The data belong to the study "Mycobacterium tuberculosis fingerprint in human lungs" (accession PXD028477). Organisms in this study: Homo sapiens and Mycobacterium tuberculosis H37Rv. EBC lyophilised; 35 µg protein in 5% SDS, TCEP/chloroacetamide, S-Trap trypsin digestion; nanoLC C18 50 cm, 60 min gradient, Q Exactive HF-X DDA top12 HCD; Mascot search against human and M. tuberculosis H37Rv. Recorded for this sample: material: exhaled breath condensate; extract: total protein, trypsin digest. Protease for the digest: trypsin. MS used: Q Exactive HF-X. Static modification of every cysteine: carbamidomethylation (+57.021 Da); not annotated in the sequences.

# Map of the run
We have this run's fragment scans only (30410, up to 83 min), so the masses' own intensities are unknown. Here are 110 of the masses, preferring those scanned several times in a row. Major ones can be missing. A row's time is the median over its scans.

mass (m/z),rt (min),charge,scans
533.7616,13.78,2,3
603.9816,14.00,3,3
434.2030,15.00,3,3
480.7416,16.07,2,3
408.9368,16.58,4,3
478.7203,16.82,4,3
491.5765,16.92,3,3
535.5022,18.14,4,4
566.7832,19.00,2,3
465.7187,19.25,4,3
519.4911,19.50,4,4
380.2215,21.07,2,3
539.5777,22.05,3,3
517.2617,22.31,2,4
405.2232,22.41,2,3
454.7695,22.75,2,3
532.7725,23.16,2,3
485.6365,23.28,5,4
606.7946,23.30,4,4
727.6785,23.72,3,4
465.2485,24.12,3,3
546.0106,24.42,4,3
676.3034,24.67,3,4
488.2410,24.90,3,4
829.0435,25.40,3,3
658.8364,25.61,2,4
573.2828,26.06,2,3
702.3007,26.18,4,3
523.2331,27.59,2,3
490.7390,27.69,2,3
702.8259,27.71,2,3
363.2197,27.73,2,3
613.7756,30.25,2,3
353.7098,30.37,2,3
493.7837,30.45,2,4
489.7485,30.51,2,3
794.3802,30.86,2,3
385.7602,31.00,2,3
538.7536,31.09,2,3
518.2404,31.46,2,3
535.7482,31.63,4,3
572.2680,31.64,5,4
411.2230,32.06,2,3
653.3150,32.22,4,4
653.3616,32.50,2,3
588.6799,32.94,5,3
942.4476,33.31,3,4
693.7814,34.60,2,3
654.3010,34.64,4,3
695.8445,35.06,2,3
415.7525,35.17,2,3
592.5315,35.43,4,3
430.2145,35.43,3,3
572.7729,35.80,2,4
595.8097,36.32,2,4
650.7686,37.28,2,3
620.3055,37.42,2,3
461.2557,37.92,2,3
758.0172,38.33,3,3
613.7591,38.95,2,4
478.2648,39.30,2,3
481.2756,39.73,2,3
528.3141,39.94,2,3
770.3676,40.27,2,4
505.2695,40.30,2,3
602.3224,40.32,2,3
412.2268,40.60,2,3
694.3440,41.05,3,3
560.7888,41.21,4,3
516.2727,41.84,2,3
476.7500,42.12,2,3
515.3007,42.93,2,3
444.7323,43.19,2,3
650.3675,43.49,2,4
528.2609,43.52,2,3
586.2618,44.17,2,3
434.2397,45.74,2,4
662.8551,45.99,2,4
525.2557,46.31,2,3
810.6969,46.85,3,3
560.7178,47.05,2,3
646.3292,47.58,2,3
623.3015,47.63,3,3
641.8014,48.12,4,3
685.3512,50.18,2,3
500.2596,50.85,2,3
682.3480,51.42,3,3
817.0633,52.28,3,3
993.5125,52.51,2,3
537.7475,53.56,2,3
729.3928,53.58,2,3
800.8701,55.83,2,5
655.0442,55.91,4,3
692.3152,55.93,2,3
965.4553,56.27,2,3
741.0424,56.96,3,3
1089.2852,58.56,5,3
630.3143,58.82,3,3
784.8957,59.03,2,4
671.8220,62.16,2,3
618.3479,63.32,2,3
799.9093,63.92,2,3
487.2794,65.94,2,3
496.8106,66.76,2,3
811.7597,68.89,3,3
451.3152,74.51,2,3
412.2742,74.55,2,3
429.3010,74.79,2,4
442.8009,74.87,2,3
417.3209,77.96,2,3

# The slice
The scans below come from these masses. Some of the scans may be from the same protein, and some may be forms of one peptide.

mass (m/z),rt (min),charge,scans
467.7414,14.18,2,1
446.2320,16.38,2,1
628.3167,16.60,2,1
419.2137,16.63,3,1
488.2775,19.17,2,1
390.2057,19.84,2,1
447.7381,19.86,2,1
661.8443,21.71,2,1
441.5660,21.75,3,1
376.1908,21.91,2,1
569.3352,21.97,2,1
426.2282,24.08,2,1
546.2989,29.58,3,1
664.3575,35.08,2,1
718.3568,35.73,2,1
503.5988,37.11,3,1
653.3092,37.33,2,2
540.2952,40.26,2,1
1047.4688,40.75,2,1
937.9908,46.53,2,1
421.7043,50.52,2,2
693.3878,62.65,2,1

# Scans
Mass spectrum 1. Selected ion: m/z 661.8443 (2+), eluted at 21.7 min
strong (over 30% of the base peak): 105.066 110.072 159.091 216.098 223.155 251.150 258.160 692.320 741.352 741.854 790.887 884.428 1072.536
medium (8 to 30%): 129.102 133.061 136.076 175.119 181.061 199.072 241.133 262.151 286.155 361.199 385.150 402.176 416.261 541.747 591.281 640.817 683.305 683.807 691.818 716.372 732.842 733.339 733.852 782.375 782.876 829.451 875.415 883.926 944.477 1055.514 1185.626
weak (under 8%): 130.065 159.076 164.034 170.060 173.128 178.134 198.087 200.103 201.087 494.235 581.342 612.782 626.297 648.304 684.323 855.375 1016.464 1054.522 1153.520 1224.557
Peptide candidates:
- HIQDIGQDQLR | confident, 99%
Source protein: Conserved protein (Rv0466, O53751)
Peak annotations: 175.119 = y1, 416.261 = y3, 716.372 = y6, 829.451 = y7, 944.477 = y8, 1072.536 = y9, 1185.626 = y10, 251.150 = b2, 494.235 = b4, 1054.522 = y9-18, 1055.514 = y9-17, 361.199 = b3-18, 223.155 = a2, 110.072 = immonium H

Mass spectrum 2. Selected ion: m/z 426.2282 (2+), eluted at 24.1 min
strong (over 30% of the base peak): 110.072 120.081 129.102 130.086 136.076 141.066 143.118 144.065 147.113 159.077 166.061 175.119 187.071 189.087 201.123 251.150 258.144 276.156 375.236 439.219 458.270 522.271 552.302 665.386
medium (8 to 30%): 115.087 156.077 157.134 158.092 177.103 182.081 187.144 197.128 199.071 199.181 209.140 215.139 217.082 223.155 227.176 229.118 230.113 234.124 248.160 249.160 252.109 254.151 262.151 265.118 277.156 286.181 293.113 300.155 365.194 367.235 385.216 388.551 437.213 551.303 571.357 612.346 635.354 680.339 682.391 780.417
Peptide candidates:
- ADLIYEK | fairly confident, 95%
Source protein: NADH-quinone oxidoreductase subunit I (nuoI, P9WJG9)
Peak annotations: 147.113 = y1, 276.156 = y2, 439.219 = y3, 552.302 = y4, 665.386 = y5, 780.417 = y6, 187.071 = b2, 300.155 = b3, 129.102 = y1-18, 130.086 = y1-17, 258.144 = y2-18, 159.077 = a2, 136.076 = immonium Y

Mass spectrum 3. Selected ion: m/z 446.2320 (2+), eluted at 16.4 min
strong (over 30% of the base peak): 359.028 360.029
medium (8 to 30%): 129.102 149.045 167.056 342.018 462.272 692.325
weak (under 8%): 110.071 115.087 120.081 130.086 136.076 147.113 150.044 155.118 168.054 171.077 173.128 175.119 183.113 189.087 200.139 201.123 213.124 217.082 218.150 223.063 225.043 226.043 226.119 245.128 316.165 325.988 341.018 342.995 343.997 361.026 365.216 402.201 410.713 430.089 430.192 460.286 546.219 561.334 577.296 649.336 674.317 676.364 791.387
Peptide candidates:
- AKDDPFAK | confident, 99%
Source protein: Flavin-dependent monooxygenase, oxygenase subunit HsaA (hsaA, P9WJA1)
Peak annotations: 147.113 = y1, 218.150 = y2, 365.216 = y3, 462.272 = y4, 577.296 = y5, 692.325 = y6, 410.713 = y7^2, 200.139 = b2, 430.192 = b4, 674.317 = b6, 129.102 = y1-18, 130.086 = y1-17, 201.123 = y2-17, 402.201 = y7-17^2, 183.113 = b2-17, 120.081 = immonium F

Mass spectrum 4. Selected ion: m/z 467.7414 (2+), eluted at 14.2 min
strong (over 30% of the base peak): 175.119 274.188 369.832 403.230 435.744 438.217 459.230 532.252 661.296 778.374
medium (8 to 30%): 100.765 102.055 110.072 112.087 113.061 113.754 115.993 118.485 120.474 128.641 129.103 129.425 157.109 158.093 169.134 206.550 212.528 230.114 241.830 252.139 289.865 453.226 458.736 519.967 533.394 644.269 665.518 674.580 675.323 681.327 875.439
Peptide candidates:
- RPYDEVR | confident, 99%
Source protein: Probable transcriptional regulatory protein (Probably TetR-family) (Rv3295, P96900)
Peak annotations: 175.119 = y1, 274.188 = y2, 403.230 = y3, 681.327 = y5, 778.374 = y6, 532.252 = b4, 661.296 = b5, 157.109 = y1-18, 158.093 = y1-17, 644.269 = b5-17, 458.736 = precursor-18^2, 459.230 = precursor-17^2, 102.055 = immonium E, 112.087 = immonium R-17

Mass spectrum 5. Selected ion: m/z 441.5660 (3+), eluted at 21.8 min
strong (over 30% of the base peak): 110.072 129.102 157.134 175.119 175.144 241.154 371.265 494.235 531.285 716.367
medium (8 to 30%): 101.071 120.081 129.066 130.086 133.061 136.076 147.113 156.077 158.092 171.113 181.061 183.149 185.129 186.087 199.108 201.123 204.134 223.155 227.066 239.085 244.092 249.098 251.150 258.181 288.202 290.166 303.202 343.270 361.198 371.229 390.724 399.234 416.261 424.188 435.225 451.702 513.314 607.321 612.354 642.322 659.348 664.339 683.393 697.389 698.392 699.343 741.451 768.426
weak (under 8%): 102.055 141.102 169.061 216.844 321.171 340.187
The same neutral mass as scan 1, at another charge and at about the same time. Recurring here: that scan's b2, b4, y1, y3 and y6.
Peptide candidates:
- HIQDIGQDQLR | confident, 99%
Source protein: Conserved protein (Rv0466, O53751)
Peak annotations: 175.119 = y1, 288.202 = y2, 416.261 = y3, 531.285 = y4, 659.348 = y5, 716.367 = y6, 251.150 = b2, 494.235 = b4, 607.321 = b5, 664.339 = b6, 158.092 = y1-17, 399.234 = y3-17, 642.322 = y5-17, 321.171 = y5-18^2, 699.343 = y6-17, 361.198 = b3-18, 223.155 = a2, 101.071 = immonium Q, 110.072 = immonium H

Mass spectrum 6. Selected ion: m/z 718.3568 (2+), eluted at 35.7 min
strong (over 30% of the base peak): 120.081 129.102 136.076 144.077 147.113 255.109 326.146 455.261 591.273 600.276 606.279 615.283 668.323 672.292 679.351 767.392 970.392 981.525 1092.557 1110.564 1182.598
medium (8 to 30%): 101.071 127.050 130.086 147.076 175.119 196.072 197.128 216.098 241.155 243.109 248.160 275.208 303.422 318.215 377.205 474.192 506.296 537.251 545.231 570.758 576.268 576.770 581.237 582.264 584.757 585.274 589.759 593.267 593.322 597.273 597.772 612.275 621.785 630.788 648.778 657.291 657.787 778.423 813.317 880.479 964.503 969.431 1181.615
Peptide candidates:
- DDIGAWVSHPGGPK | leaning, 80%
Source protein: Methyl-branched alkylpyrone synthesis polyketide synthase-like Pks11 (pks11, P9WPF3), if the peptide is right
Peak annotations: 147.113 = y1, 455.261 = y5, 679.351 = y7, 778.423 = y8, 964.503 = y9, 1092.557 = y11, 129.102 = y1-18, 130.086 = y1-17

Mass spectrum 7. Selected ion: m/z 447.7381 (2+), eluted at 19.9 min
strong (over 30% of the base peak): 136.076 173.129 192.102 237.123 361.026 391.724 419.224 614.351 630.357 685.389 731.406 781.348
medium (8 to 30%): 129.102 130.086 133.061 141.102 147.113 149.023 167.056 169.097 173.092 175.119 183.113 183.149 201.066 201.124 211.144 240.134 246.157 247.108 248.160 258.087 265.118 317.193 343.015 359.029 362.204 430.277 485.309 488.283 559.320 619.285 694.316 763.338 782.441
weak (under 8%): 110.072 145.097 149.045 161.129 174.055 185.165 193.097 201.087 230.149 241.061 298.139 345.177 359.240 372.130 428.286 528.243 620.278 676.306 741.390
Peptide candidates:
- YTAELAAR | confident, 99%
Source protein: Leucine--tRNA ligase (leuS, P9WFV1)
Peak annotations: 175.119 = y1, 246.157 = y2, 317.193 = y3, 430.277 = y4, 559.320 = y5, 630.357 = y6, 731.406 = y7, 265.118 = b2, 247.108 = b2-18, 237.123 = a2, 136.076 = immonium Y

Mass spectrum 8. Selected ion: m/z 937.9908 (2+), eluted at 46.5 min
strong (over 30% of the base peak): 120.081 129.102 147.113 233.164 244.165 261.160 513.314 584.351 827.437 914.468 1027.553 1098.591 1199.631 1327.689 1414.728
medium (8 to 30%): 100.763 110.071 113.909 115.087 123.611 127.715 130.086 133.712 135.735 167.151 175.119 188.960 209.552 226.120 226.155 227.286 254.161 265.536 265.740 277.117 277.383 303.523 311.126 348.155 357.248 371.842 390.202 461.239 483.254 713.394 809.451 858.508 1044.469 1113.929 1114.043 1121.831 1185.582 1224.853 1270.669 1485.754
Peptide candidates:
- LFEASGATALSNEAPIQR | fairly confident, 90%
Source protein: Flavin-dependent monooxygenase, oxygenase subunit HsaA (hsaA, P9WJA1)
Peak annotations: 175.119 = y1, 513.314 = y4, 584.351 = y5, 713.394 = y6, 827.437 = y7, 914.468 = y8, 1027.553 = y9, 1098.591 = y10, 1199.631 = y11, 1270.669 = y12, 1327.689 = y13, 1414.728 = y14, 1485.754 = y15, 261.160 = b2, 390.202 = b3, 461.239 = b4, 233.164 = a2, 277.117 = internal FE, 348.155 = internal FEA, 120.081 = immonium F

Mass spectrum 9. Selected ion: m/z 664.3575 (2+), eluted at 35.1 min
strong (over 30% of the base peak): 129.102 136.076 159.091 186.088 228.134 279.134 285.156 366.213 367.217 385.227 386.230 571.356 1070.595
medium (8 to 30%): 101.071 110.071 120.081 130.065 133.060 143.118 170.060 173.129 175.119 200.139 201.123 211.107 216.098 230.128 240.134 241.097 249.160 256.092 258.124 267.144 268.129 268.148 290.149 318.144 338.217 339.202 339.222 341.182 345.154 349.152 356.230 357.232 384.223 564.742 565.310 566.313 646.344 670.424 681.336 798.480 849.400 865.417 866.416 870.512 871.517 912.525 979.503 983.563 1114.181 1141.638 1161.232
Peptide candidates:
- WASANQVPVVTR | confident, 99%
Source protein: Probable oxidoreductase (Rv1257c, Q11061)
Peak annotations: 175.119 = y1, 571.356 = y5, 670.424 = y6, 798.480 = y7, 912.525 = y8, 983.563 = y9, 1070.595 = y10, 1141.638 = y11, 258.124 = b2, 345.154 = b3, 230.128 = a2, 101.071 = immonium Q, 159.091 = immonium W

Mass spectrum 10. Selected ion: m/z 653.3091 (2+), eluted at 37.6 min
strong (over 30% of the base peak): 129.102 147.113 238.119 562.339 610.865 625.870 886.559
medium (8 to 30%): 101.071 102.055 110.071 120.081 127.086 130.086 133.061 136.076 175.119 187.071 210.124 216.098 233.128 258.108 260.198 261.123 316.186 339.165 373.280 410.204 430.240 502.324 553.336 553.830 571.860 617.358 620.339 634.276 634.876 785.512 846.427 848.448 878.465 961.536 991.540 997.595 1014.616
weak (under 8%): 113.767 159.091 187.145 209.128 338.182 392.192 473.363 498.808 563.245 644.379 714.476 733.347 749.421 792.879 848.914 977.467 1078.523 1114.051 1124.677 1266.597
Peptide candidates:
- DAAAMLVAGSDER | fairly confident, 90%
Source protein: Probable oxidoreductase (Rv1257c, Q11061)
Peak annotations: 175.119 = y1, 563.245 = y5, 634.276 = y6, 733.347 = y7, 846.427 = y8, 977.467 = y9, 187.071 = b2, 258.108 = b3, 102.055 = immonium E

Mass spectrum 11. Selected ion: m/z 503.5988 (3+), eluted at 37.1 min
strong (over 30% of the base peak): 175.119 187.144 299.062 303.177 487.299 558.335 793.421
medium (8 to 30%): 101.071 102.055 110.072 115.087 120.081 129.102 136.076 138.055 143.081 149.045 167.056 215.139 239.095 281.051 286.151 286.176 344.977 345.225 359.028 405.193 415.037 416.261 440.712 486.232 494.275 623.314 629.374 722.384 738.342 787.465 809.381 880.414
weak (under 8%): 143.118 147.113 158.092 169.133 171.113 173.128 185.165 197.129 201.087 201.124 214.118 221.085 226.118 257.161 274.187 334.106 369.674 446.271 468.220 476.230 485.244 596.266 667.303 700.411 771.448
Peptide candidates:
- APQPDSAAAAAAAAAVR | confident, 99%
Source protein: Uncharacterized PPE family protein PPE3 (PPE3, P9WI45)
Peak annotations: 175.119 = y1, 274.187 = y2, 345.225 = y3, 416.261 = y4, 487.299 = y5, 558.335 = y6, 629.374 = y7, 700.411 = y8, 771.448 = y9, 596.266 = b6, 667.303 = b7, 738.342 = b8, 809.381 = b9, 880.414 = b10, 158.092 = y1-17, 257.161 = y2-17, 214.118 = internal AAA, 101.071 = immonium Q
Apparently also in the isolation window: TLAVETFAR, 2+, precursor 504.28. Ions: 215.139 = b2, 286.176 = b3, 494.275 = y4, 623.314 = y5, 722.384 = y6, 793.421 = y7

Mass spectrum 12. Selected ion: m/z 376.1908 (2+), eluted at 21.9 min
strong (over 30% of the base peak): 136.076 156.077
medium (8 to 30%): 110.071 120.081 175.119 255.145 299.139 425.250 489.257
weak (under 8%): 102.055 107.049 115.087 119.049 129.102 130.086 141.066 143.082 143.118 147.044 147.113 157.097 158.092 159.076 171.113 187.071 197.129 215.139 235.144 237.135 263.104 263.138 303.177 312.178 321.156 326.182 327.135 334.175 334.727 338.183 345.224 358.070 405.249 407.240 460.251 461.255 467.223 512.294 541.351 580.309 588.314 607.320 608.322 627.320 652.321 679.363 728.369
Peptide candidates: none found

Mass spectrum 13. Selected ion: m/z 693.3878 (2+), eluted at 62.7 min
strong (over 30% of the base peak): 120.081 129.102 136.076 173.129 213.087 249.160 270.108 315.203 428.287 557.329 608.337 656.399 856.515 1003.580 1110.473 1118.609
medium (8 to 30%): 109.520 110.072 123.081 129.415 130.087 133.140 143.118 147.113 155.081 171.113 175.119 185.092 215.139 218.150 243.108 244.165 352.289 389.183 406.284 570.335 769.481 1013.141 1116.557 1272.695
Peptide candidates:
- IGPDFSLVELPAK | confident, 99%
Source protein: ATP-dependent RNA helicase DeaD (deaD, P9WH05)
Peak annotations: 147.113 = y1, 218.150 = y2, 315.203 = y3, 428.287 = y4, 557.329 = y5, 656.399 = y6, 769.481 = y7, 856.515 = y8, 1003.580 = y9, 1118.609 = y10, 608.337 = y11^2, 1272.695 = y12, 171.113 = b2, 129.102 = y1-18, 130.087 = y1-17, 143.118 = a2, 155.081 = internal GP, 185.092 = internal PD-28, 213.087 = internal PD, 270.108 = internal GPD, 120.081 = immonium F

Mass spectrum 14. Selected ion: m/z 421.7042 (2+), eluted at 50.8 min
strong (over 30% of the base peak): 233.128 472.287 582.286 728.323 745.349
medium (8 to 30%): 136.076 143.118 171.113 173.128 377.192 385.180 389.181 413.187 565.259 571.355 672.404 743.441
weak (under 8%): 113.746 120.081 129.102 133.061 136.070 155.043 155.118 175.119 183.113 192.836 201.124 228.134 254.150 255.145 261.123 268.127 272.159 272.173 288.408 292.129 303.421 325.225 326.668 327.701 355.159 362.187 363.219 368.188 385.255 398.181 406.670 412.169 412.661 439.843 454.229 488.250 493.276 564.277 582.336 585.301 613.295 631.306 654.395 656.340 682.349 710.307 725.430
Peptide candidates: no peptide assigned
Seems to contain ions of: VATVSLPR, 2+, precursor 421.76. Ions: 171.113 = b2, 175.119 = y1, 272.159 = b3, 272.173 = y2, 385.255 = y3, 472.287 = y4, 571.355 = y5, 672.404 = y6, 743.441 = y7

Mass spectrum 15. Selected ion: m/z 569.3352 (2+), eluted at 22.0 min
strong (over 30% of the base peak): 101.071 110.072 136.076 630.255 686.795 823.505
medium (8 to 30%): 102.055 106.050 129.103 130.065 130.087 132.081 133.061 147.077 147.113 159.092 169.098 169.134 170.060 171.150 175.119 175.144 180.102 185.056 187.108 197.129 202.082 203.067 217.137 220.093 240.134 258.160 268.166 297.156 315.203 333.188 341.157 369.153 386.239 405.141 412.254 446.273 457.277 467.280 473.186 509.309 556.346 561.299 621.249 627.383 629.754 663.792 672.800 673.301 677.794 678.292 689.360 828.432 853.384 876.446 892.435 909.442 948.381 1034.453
Peptide candidates:
- VSQPVAVAAPAK | confident, 99%
Source protein: Serine/threonine-protein kinase PknF (pknF, P9WI75)
Peak annotations: 147.113 = y1, 315.203 = y3, 386.239 = y4, 457.277 = y5, 556.346 = y6, 627.383 = y7, 823.505 = y9, 412.254 = y9^2, 187.108 = b2, 129.103 = y1-18, 130.087 = y1-17, 169.098 = b2-18, 297.156 = b3-18, 240.134 = internal AAP, 268.166 = internal PVA, 509.309 = internal PVAVAA, 101.071 = immonium Q

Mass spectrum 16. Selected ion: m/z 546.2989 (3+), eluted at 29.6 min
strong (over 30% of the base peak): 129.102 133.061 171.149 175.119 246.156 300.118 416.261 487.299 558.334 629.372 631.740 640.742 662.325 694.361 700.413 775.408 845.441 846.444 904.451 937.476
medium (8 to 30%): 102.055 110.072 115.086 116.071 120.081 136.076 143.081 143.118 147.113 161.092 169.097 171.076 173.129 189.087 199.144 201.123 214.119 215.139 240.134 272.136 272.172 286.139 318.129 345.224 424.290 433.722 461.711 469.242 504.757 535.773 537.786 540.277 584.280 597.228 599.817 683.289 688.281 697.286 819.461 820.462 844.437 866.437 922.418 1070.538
Against scan 11, the neutral mass is about 128.10 Da heavier. Recurring here: scan 11's y1, y3, y4, y5, y6, y7 and y8. Moved by the same mass: that scan's b8 to 866.437 (b9 here), b9 to 937.476 (b10 here).
Peptide candidates:
- KAPQPDSAAAAAAAAAVR | fairly confident, 90%
Source protein: Uncharacterized PPE family protein PPE3 (PPE3, P9WI45)
Peak annotations: 175.119 = y1, 345.224 = y3, 416.261 = y4, 487.299 = y5, 558.334 = y6, 629.372 = y7, 700.413 = y8, 866.437 = b9, 433.722 = b9^2, 937.476 = b10, 469.242 = b10^2, 504.757 = b11^2, 540.277 = b12^2, 214.119 = internal AAA, 300.118 = internal PDS
Apparently also in the isolation window: STELDQFPR, 2+, precursor 546.77. Ions: 189.087 = b2, 272.172 = y2, 318.129 = b3, 662.325 = y5, 775.408 = y6, 904.451 = y7

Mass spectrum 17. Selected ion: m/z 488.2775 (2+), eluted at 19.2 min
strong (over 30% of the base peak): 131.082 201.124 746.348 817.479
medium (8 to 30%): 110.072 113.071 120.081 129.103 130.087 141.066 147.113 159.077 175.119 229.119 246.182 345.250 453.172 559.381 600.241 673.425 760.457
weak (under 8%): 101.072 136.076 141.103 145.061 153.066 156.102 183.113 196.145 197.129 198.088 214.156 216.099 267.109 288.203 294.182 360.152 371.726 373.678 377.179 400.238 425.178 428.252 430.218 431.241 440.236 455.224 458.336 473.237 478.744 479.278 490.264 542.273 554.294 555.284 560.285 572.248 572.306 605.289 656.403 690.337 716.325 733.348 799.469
Peptide candidates:
- GTGSNTLVVK | confident, 99%
Source protein: Flavin-dependent monooxygenase, oxygenase subunit HsaA (hsaA, P9WJA1)
Peak annotations: 147.113 = y1, 246.182 = y2, 345.250 = y3, 458.336 = y4, 559.381 = y5, 673.425 = y6, 760.457 = y7, 817.479 = y8, 159.077 = b2, 216.099 = b3, 129.103 = y1-18, 130.087 = y1-17, 656.403 = y6-17, 371.726 = y7-18^2, 799.469 = y8-18, 400.238 = y8-18^2, 141.066 = b2-18, 198.088 = b3-18, 131.082 = a2, 360.152 = internal TGSN, 428.252 = internal NTLV

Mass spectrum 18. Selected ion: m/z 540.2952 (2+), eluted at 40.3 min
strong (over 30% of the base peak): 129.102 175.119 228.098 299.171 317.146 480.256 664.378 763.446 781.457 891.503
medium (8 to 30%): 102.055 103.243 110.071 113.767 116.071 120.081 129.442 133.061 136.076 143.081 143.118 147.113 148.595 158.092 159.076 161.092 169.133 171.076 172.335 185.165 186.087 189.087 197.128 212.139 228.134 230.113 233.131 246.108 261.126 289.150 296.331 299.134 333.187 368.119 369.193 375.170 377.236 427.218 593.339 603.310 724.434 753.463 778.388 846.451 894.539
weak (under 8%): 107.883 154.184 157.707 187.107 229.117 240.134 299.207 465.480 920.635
Peptide candidates:
- STGAVALFSAR | confident, 99%
Source protein: Leucine--tRNA ligase (leuS, P9WFV1)
Peak annotations: 175.119 = y1, 333.187 = y3, 480.256 = y4, 593.339 = y5, 664.378 = y6, 763.446 = y7, 891.503 = y9, 189.087 = b2, 246.108 = b3, 317.146 = b4, 158.092 = y1-17, 171.076 = b2-18, 228.098 = b3-18, 299.134 = b4-18, 161.092 = a2, 289.150 = a4, 159.076 = internal TG, 228.134 = internal GAV, 230.113 = internal TGA, 299.171 = internal GAVA, 120.081 = immonium F

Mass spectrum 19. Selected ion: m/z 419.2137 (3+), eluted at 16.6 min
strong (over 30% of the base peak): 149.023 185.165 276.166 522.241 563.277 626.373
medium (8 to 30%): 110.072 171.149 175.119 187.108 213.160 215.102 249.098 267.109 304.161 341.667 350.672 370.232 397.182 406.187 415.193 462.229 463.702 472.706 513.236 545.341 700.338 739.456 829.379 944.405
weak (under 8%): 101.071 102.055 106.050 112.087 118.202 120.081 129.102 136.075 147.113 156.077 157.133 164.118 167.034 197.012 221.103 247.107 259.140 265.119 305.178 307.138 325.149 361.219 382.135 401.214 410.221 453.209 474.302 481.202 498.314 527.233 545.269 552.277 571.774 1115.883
Peptide candidates:
- LVVDEHTGETR | confident, 99%
Source protein: Leucine--tRNA ligase (leuS, P9WFV1)
Peak annotations: 175.119 = y1, 276.166 = y2, 462.229 = y4, 563.277 = y5, 700.338 = y6, 350.672 = y6^2, 829.379 = y7, 415.193 = y7^2, 944.405 = y8, 472.706 = y8^2, 522.241 = y9^2, 571.774 = y10^2, 213.160 = b2, 259.140 = y2-17, 545.269 = y5-18, 341.667 = y6-18^2, 406.187 = y7-18^2, 463.702 = y8-18^2, 513.236 = y9-18^2, 185.165 = a2, 187.108 = internal VD-28, 215.102 = internal VD, 249.098 = internal EH-18, 267.109 = internal EH, 382.135 = internal DEH, 481.202 = internal VDEH, 102.055 = immonium E, 110.072 = immonium H, 112.087 = immonium R-17

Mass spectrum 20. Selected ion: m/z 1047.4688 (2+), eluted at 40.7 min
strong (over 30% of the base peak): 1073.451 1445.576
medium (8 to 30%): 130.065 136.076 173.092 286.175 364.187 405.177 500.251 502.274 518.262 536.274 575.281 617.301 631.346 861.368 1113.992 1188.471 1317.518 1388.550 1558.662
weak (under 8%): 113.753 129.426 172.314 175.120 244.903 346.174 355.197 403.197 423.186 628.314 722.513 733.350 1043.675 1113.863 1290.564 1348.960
Peptide candidates:
- TAISYLGAEDPDEDDAAANR | confident, 99%
Source protein: 2-methylcitrate synthase (prpC, I6Y9Q3)
Peak annotations: 175.120 = y1, 502.274 = y5, 617.301 = y6, 861.368 = y8, 1073.451 = y10, 1188.471 = y11, 1317.518 = y12, 1388.550 = y13, 1445.576 = y14, 1558.662 = y15, 173.092 = b2, 286.175 = b3, 536.274 = b5, 355.197 = b4-18, 518.262 = b5-18, 631.346 = b6-18, 346.174 = internal ISY-18, 364.187 = internal ISY, 136.076 = immonium Y

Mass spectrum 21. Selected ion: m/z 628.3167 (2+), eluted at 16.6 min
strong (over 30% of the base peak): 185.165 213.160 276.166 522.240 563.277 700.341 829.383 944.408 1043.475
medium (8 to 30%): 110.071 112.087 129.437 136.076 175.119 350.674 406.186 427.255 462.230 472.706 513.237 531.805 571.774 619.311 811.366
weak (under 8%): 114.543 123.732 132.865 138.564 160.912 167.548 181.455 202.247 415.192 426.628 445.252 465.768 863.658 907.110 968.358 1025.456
The same neutral mass as scan 19, at another charge and at about the same time. Recurring here: scan 19's y6, y6^2, y7, y7^2, y8, y8^2, y9^2 and y10^2.
Peptide candidates:
- LVVDEHTGETR | confident, 99%
Source protein: Leucine--tRNA ligase (leuS, P9WFV1)
Peak annotations: 175.119 = y1, 276.166 = y2, 462.230 = y4, 563.277 = y5, 700.341 = y6, 350.674 = y6^2, 829.383 = y7, 415.192 = y7^2, 944.408 = y8, 472.706 = y8^2, 1043.475 = y9, 522.240 = y9^2, 571.774 = y10^2, 213.160 = b2, 427.255 = b4, 811.366 = y7-18, 406.186 = y7-18^2, 1025.456 = y9-18, 513.237 = y9-18^2, 185.165 = a2, 619.311 = precursor-18^2, 110.071 = immonium H, 112.087 = immonium R-17

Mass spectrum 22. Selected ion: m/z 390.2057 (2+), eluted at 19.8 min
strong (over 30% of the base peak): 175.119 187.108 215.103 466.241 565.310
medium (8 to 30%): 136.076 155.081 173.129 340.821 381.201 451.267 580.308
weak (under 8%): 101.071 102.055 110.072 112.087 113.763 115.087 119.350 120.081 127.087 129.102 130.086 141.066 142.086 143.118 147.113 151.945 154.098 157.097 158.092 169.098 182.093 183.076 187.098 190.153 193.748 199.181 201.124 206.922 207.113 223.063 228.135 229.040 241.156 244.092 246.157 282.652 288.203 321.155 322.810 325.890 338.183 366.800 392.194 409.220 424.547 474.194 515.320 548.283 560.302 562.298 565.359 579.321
Peptide candidates:
- DVVGAYR | confident, 99%
Source protein: Leucine--tRNA ligase (leuS, P9WFV1)
Peak annotations: 175.119 = y1, 338.183 = y2, 409.220 = y3, 466.241 = y4, 565.310 = y5, 215.103 = b2, 158.092 = y1-17, 321.155 = y2-17, 392.194 = y3-17, 548.283 = y5-17, 187.108 = a2, 381.201 = precursor-18^2, 129.102 = internal VG-28, 157.097 = internal VG, 228.135 = internal VGA, 112.087 = immonium R-17, 136.076 = immonium Y

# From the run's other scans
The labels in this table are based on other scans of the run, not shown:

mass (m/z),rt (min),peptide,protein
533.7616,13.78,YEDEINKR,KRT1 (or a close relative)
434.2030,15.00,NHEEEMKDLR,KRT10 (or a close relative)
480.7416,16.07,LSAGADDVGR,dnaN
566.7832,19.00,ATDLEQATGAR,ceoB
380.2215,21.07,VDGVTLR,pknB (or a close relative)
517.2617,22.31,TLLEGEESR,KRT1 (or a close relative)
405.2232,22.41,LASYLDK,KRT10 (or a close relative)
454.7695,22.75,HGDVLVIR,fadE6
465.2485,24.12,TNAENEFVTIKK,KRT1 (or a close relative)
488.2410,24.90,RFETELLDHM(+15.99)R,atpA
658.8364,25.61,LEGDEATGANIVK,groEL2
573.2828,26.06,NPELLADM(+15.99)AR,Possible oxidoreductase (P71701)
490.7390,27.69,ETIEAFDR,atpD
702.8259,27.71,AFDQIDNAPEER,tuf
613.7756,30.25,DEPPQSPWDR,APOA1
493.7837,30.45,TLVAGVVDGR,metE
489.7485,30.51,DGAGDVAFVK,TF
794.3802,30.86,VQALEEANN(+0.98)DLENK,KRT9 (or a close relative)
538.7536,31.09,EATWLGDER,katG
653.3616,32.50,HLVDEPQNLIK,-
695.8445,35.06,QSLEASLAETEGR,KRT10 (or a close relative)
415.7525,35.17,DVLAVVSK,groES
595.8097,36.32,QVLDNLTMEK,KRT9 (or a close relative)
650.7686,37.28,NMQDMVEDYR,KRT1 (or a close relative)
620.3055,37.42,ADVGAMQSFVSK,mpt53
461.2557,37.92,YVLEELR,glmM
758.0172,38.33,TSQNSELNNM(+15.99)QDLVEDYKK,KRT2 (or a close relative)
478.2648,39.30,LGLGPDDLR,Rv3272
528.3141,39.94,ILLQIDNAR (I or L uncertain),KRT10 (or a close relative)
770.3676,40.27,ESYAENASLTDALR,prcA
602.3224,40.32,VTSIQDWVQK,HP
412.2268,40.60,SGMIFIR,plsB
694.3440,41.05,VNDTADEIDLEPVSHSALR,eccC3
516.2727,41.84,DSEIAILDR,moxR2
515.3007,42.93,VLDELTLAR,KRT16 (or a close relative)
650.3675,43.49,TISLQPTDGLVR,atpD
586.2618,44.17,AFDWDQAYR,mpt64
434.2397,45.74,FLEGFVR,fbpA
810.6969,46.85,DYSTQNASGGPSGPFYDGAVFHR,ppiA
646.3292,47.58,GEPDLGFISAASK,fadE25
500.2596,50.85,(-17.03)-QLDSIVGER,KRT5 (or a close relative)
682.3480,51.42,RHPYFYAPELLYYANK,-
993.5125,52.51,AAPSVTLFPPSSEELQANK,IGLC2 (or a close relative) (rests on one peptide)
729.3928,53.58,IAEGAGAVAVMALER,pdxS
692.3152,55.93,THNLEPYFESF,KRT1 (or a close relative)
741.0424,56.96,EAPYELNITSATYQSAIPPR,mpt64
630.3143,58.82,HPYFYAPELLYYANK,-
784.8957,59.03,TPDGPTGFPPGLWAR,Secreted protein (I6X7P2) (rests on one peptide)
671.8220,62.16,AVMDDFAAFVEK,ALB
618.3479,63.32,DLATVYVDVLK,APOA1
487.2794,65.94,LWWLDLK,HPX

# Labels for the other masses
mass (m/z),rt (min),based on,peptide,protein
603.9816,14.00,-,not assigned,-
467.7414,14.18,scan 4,RPYDEVR,Probable transcriptional regulatory protein (Probably TetR-family) (P96900)
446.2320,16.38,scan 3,AKDDPFAK,hsaA
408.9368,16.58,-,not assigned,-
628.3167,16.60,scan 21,LVVDEHTGETR,leuS
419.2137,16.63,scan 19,LVVDEHTGETR,leuS
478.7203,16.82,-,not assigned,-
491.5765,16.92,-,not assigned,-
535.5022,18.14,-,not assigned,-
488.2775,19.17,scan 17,GTGSNTLVVK,hsaA
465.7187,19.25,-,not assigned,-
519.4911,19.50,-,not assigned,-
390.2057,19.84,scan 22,DVVGAYR,leuS
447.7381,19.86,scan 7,YTAELAAR,leuS
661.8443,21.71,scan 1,HIQDIGQDQLR,Conserved protein (O53751)
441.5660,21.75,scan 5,HIQDIGQDQLR,Conserved protein (O53751)
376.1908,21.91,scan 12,not assigned,-
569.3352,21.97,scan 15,VSQPVAVAAPAK,pknF
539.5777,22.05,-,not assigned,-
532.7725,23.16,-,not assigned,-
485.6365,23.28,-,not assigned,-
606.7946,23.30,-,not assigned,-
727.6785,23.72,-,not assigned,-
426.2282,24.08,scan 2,ADLIYEK,nuoI
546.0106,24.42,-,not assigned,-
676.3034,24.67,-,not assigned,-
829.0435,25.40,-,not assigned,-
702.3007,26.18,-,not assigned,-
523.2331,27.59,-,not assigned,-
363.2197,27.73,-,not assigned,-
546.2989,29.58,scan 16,KAPQPDSAAAAAAAAAVR,PPE3
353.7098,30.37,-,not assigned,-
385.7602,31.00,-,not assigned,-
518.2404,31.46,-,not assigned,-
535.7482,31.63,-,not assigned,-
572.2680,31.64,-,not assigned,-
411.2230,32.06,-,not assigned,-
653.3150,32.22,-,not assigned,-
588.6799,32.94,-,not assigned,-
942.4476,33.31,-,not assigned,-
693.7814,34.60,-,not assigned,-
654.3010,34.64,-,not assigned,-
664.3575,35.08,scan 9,WASANQVPVVTR,Probable oxidoreductase (Q11061)
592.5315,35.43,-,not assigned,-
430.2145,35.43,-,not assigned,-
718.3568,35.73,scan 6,DDIGAWVSHPGGPK (uncertain),"pks11, if the peptide is right"
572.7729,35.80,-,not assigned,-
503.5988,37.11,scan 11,APQPDSAAAAAAAAAVR,PPE3
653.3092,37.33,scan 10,DAAAMLVAGSDER,Probable oxidoreductase (Q11061)
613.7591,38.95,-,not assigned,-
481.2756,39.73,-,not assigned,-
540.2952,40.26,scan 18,STGAVALFSAR,leuS
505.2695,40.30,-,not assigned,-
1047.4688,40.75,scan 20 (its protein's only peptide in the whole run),TAISYLGAEDPDEDDAAANR,prpC (rests on one peptide)
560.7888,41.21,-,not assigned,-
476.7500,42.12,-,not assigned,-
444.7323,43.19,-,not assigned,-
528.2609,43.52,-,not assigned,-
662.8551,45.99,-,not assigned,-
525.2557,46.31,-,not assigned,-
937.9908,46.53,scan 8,LFEASGATALSNEAPIQR,hsaA
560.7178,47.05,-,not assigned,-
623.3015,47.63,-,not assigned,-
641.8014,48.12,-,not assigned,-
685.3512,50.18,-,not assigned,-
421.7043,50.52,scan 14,not assigned,-
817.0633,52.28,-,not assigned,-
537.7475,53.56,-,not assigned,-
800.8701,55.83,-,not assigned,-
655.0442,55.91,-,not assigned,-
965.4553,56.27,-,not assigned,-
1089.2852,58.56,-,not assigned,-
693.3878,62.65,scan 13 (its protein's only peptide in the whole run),IGPDFSLVELPAK,deaD (rests on one peptide)
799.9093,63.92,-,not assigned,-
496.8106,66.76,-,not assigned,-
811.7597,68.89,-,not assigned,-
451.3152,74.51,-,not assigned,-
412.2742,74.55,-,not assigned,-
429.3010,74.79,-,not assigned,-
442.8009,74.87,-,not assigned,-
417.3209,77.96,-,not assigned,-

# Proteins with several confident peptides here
- Scans 3, 8 and 17: 3 peptides of Flavin-dependent monooxygenase, oxygenase subunit HsaA (hsaA, P9WJA1). These scans cover residues 189-198, 273-280 and 340-357 of its 394 residues.
- Scans 7, 18, 19, 21 and 22: 4 peptides of Leucine--tRNA ligase (leuS, P9WFV1). These scans cover residues 27-34, 311-321, 782-788 and 796-806 of its 969 residues.
- Scans 9 and 10: 2 peptides of Probable oxidoreductase (Rv1257c, Q11061). These scans cover residues 59-70 and 270-282 of its 455 residues.
- Scans 11 and 16: 2 peptides of Uncharacterized PPE family protein PPE3 (PPE3, P9WI45). These scans cover residues 412-429 of its 536 residues.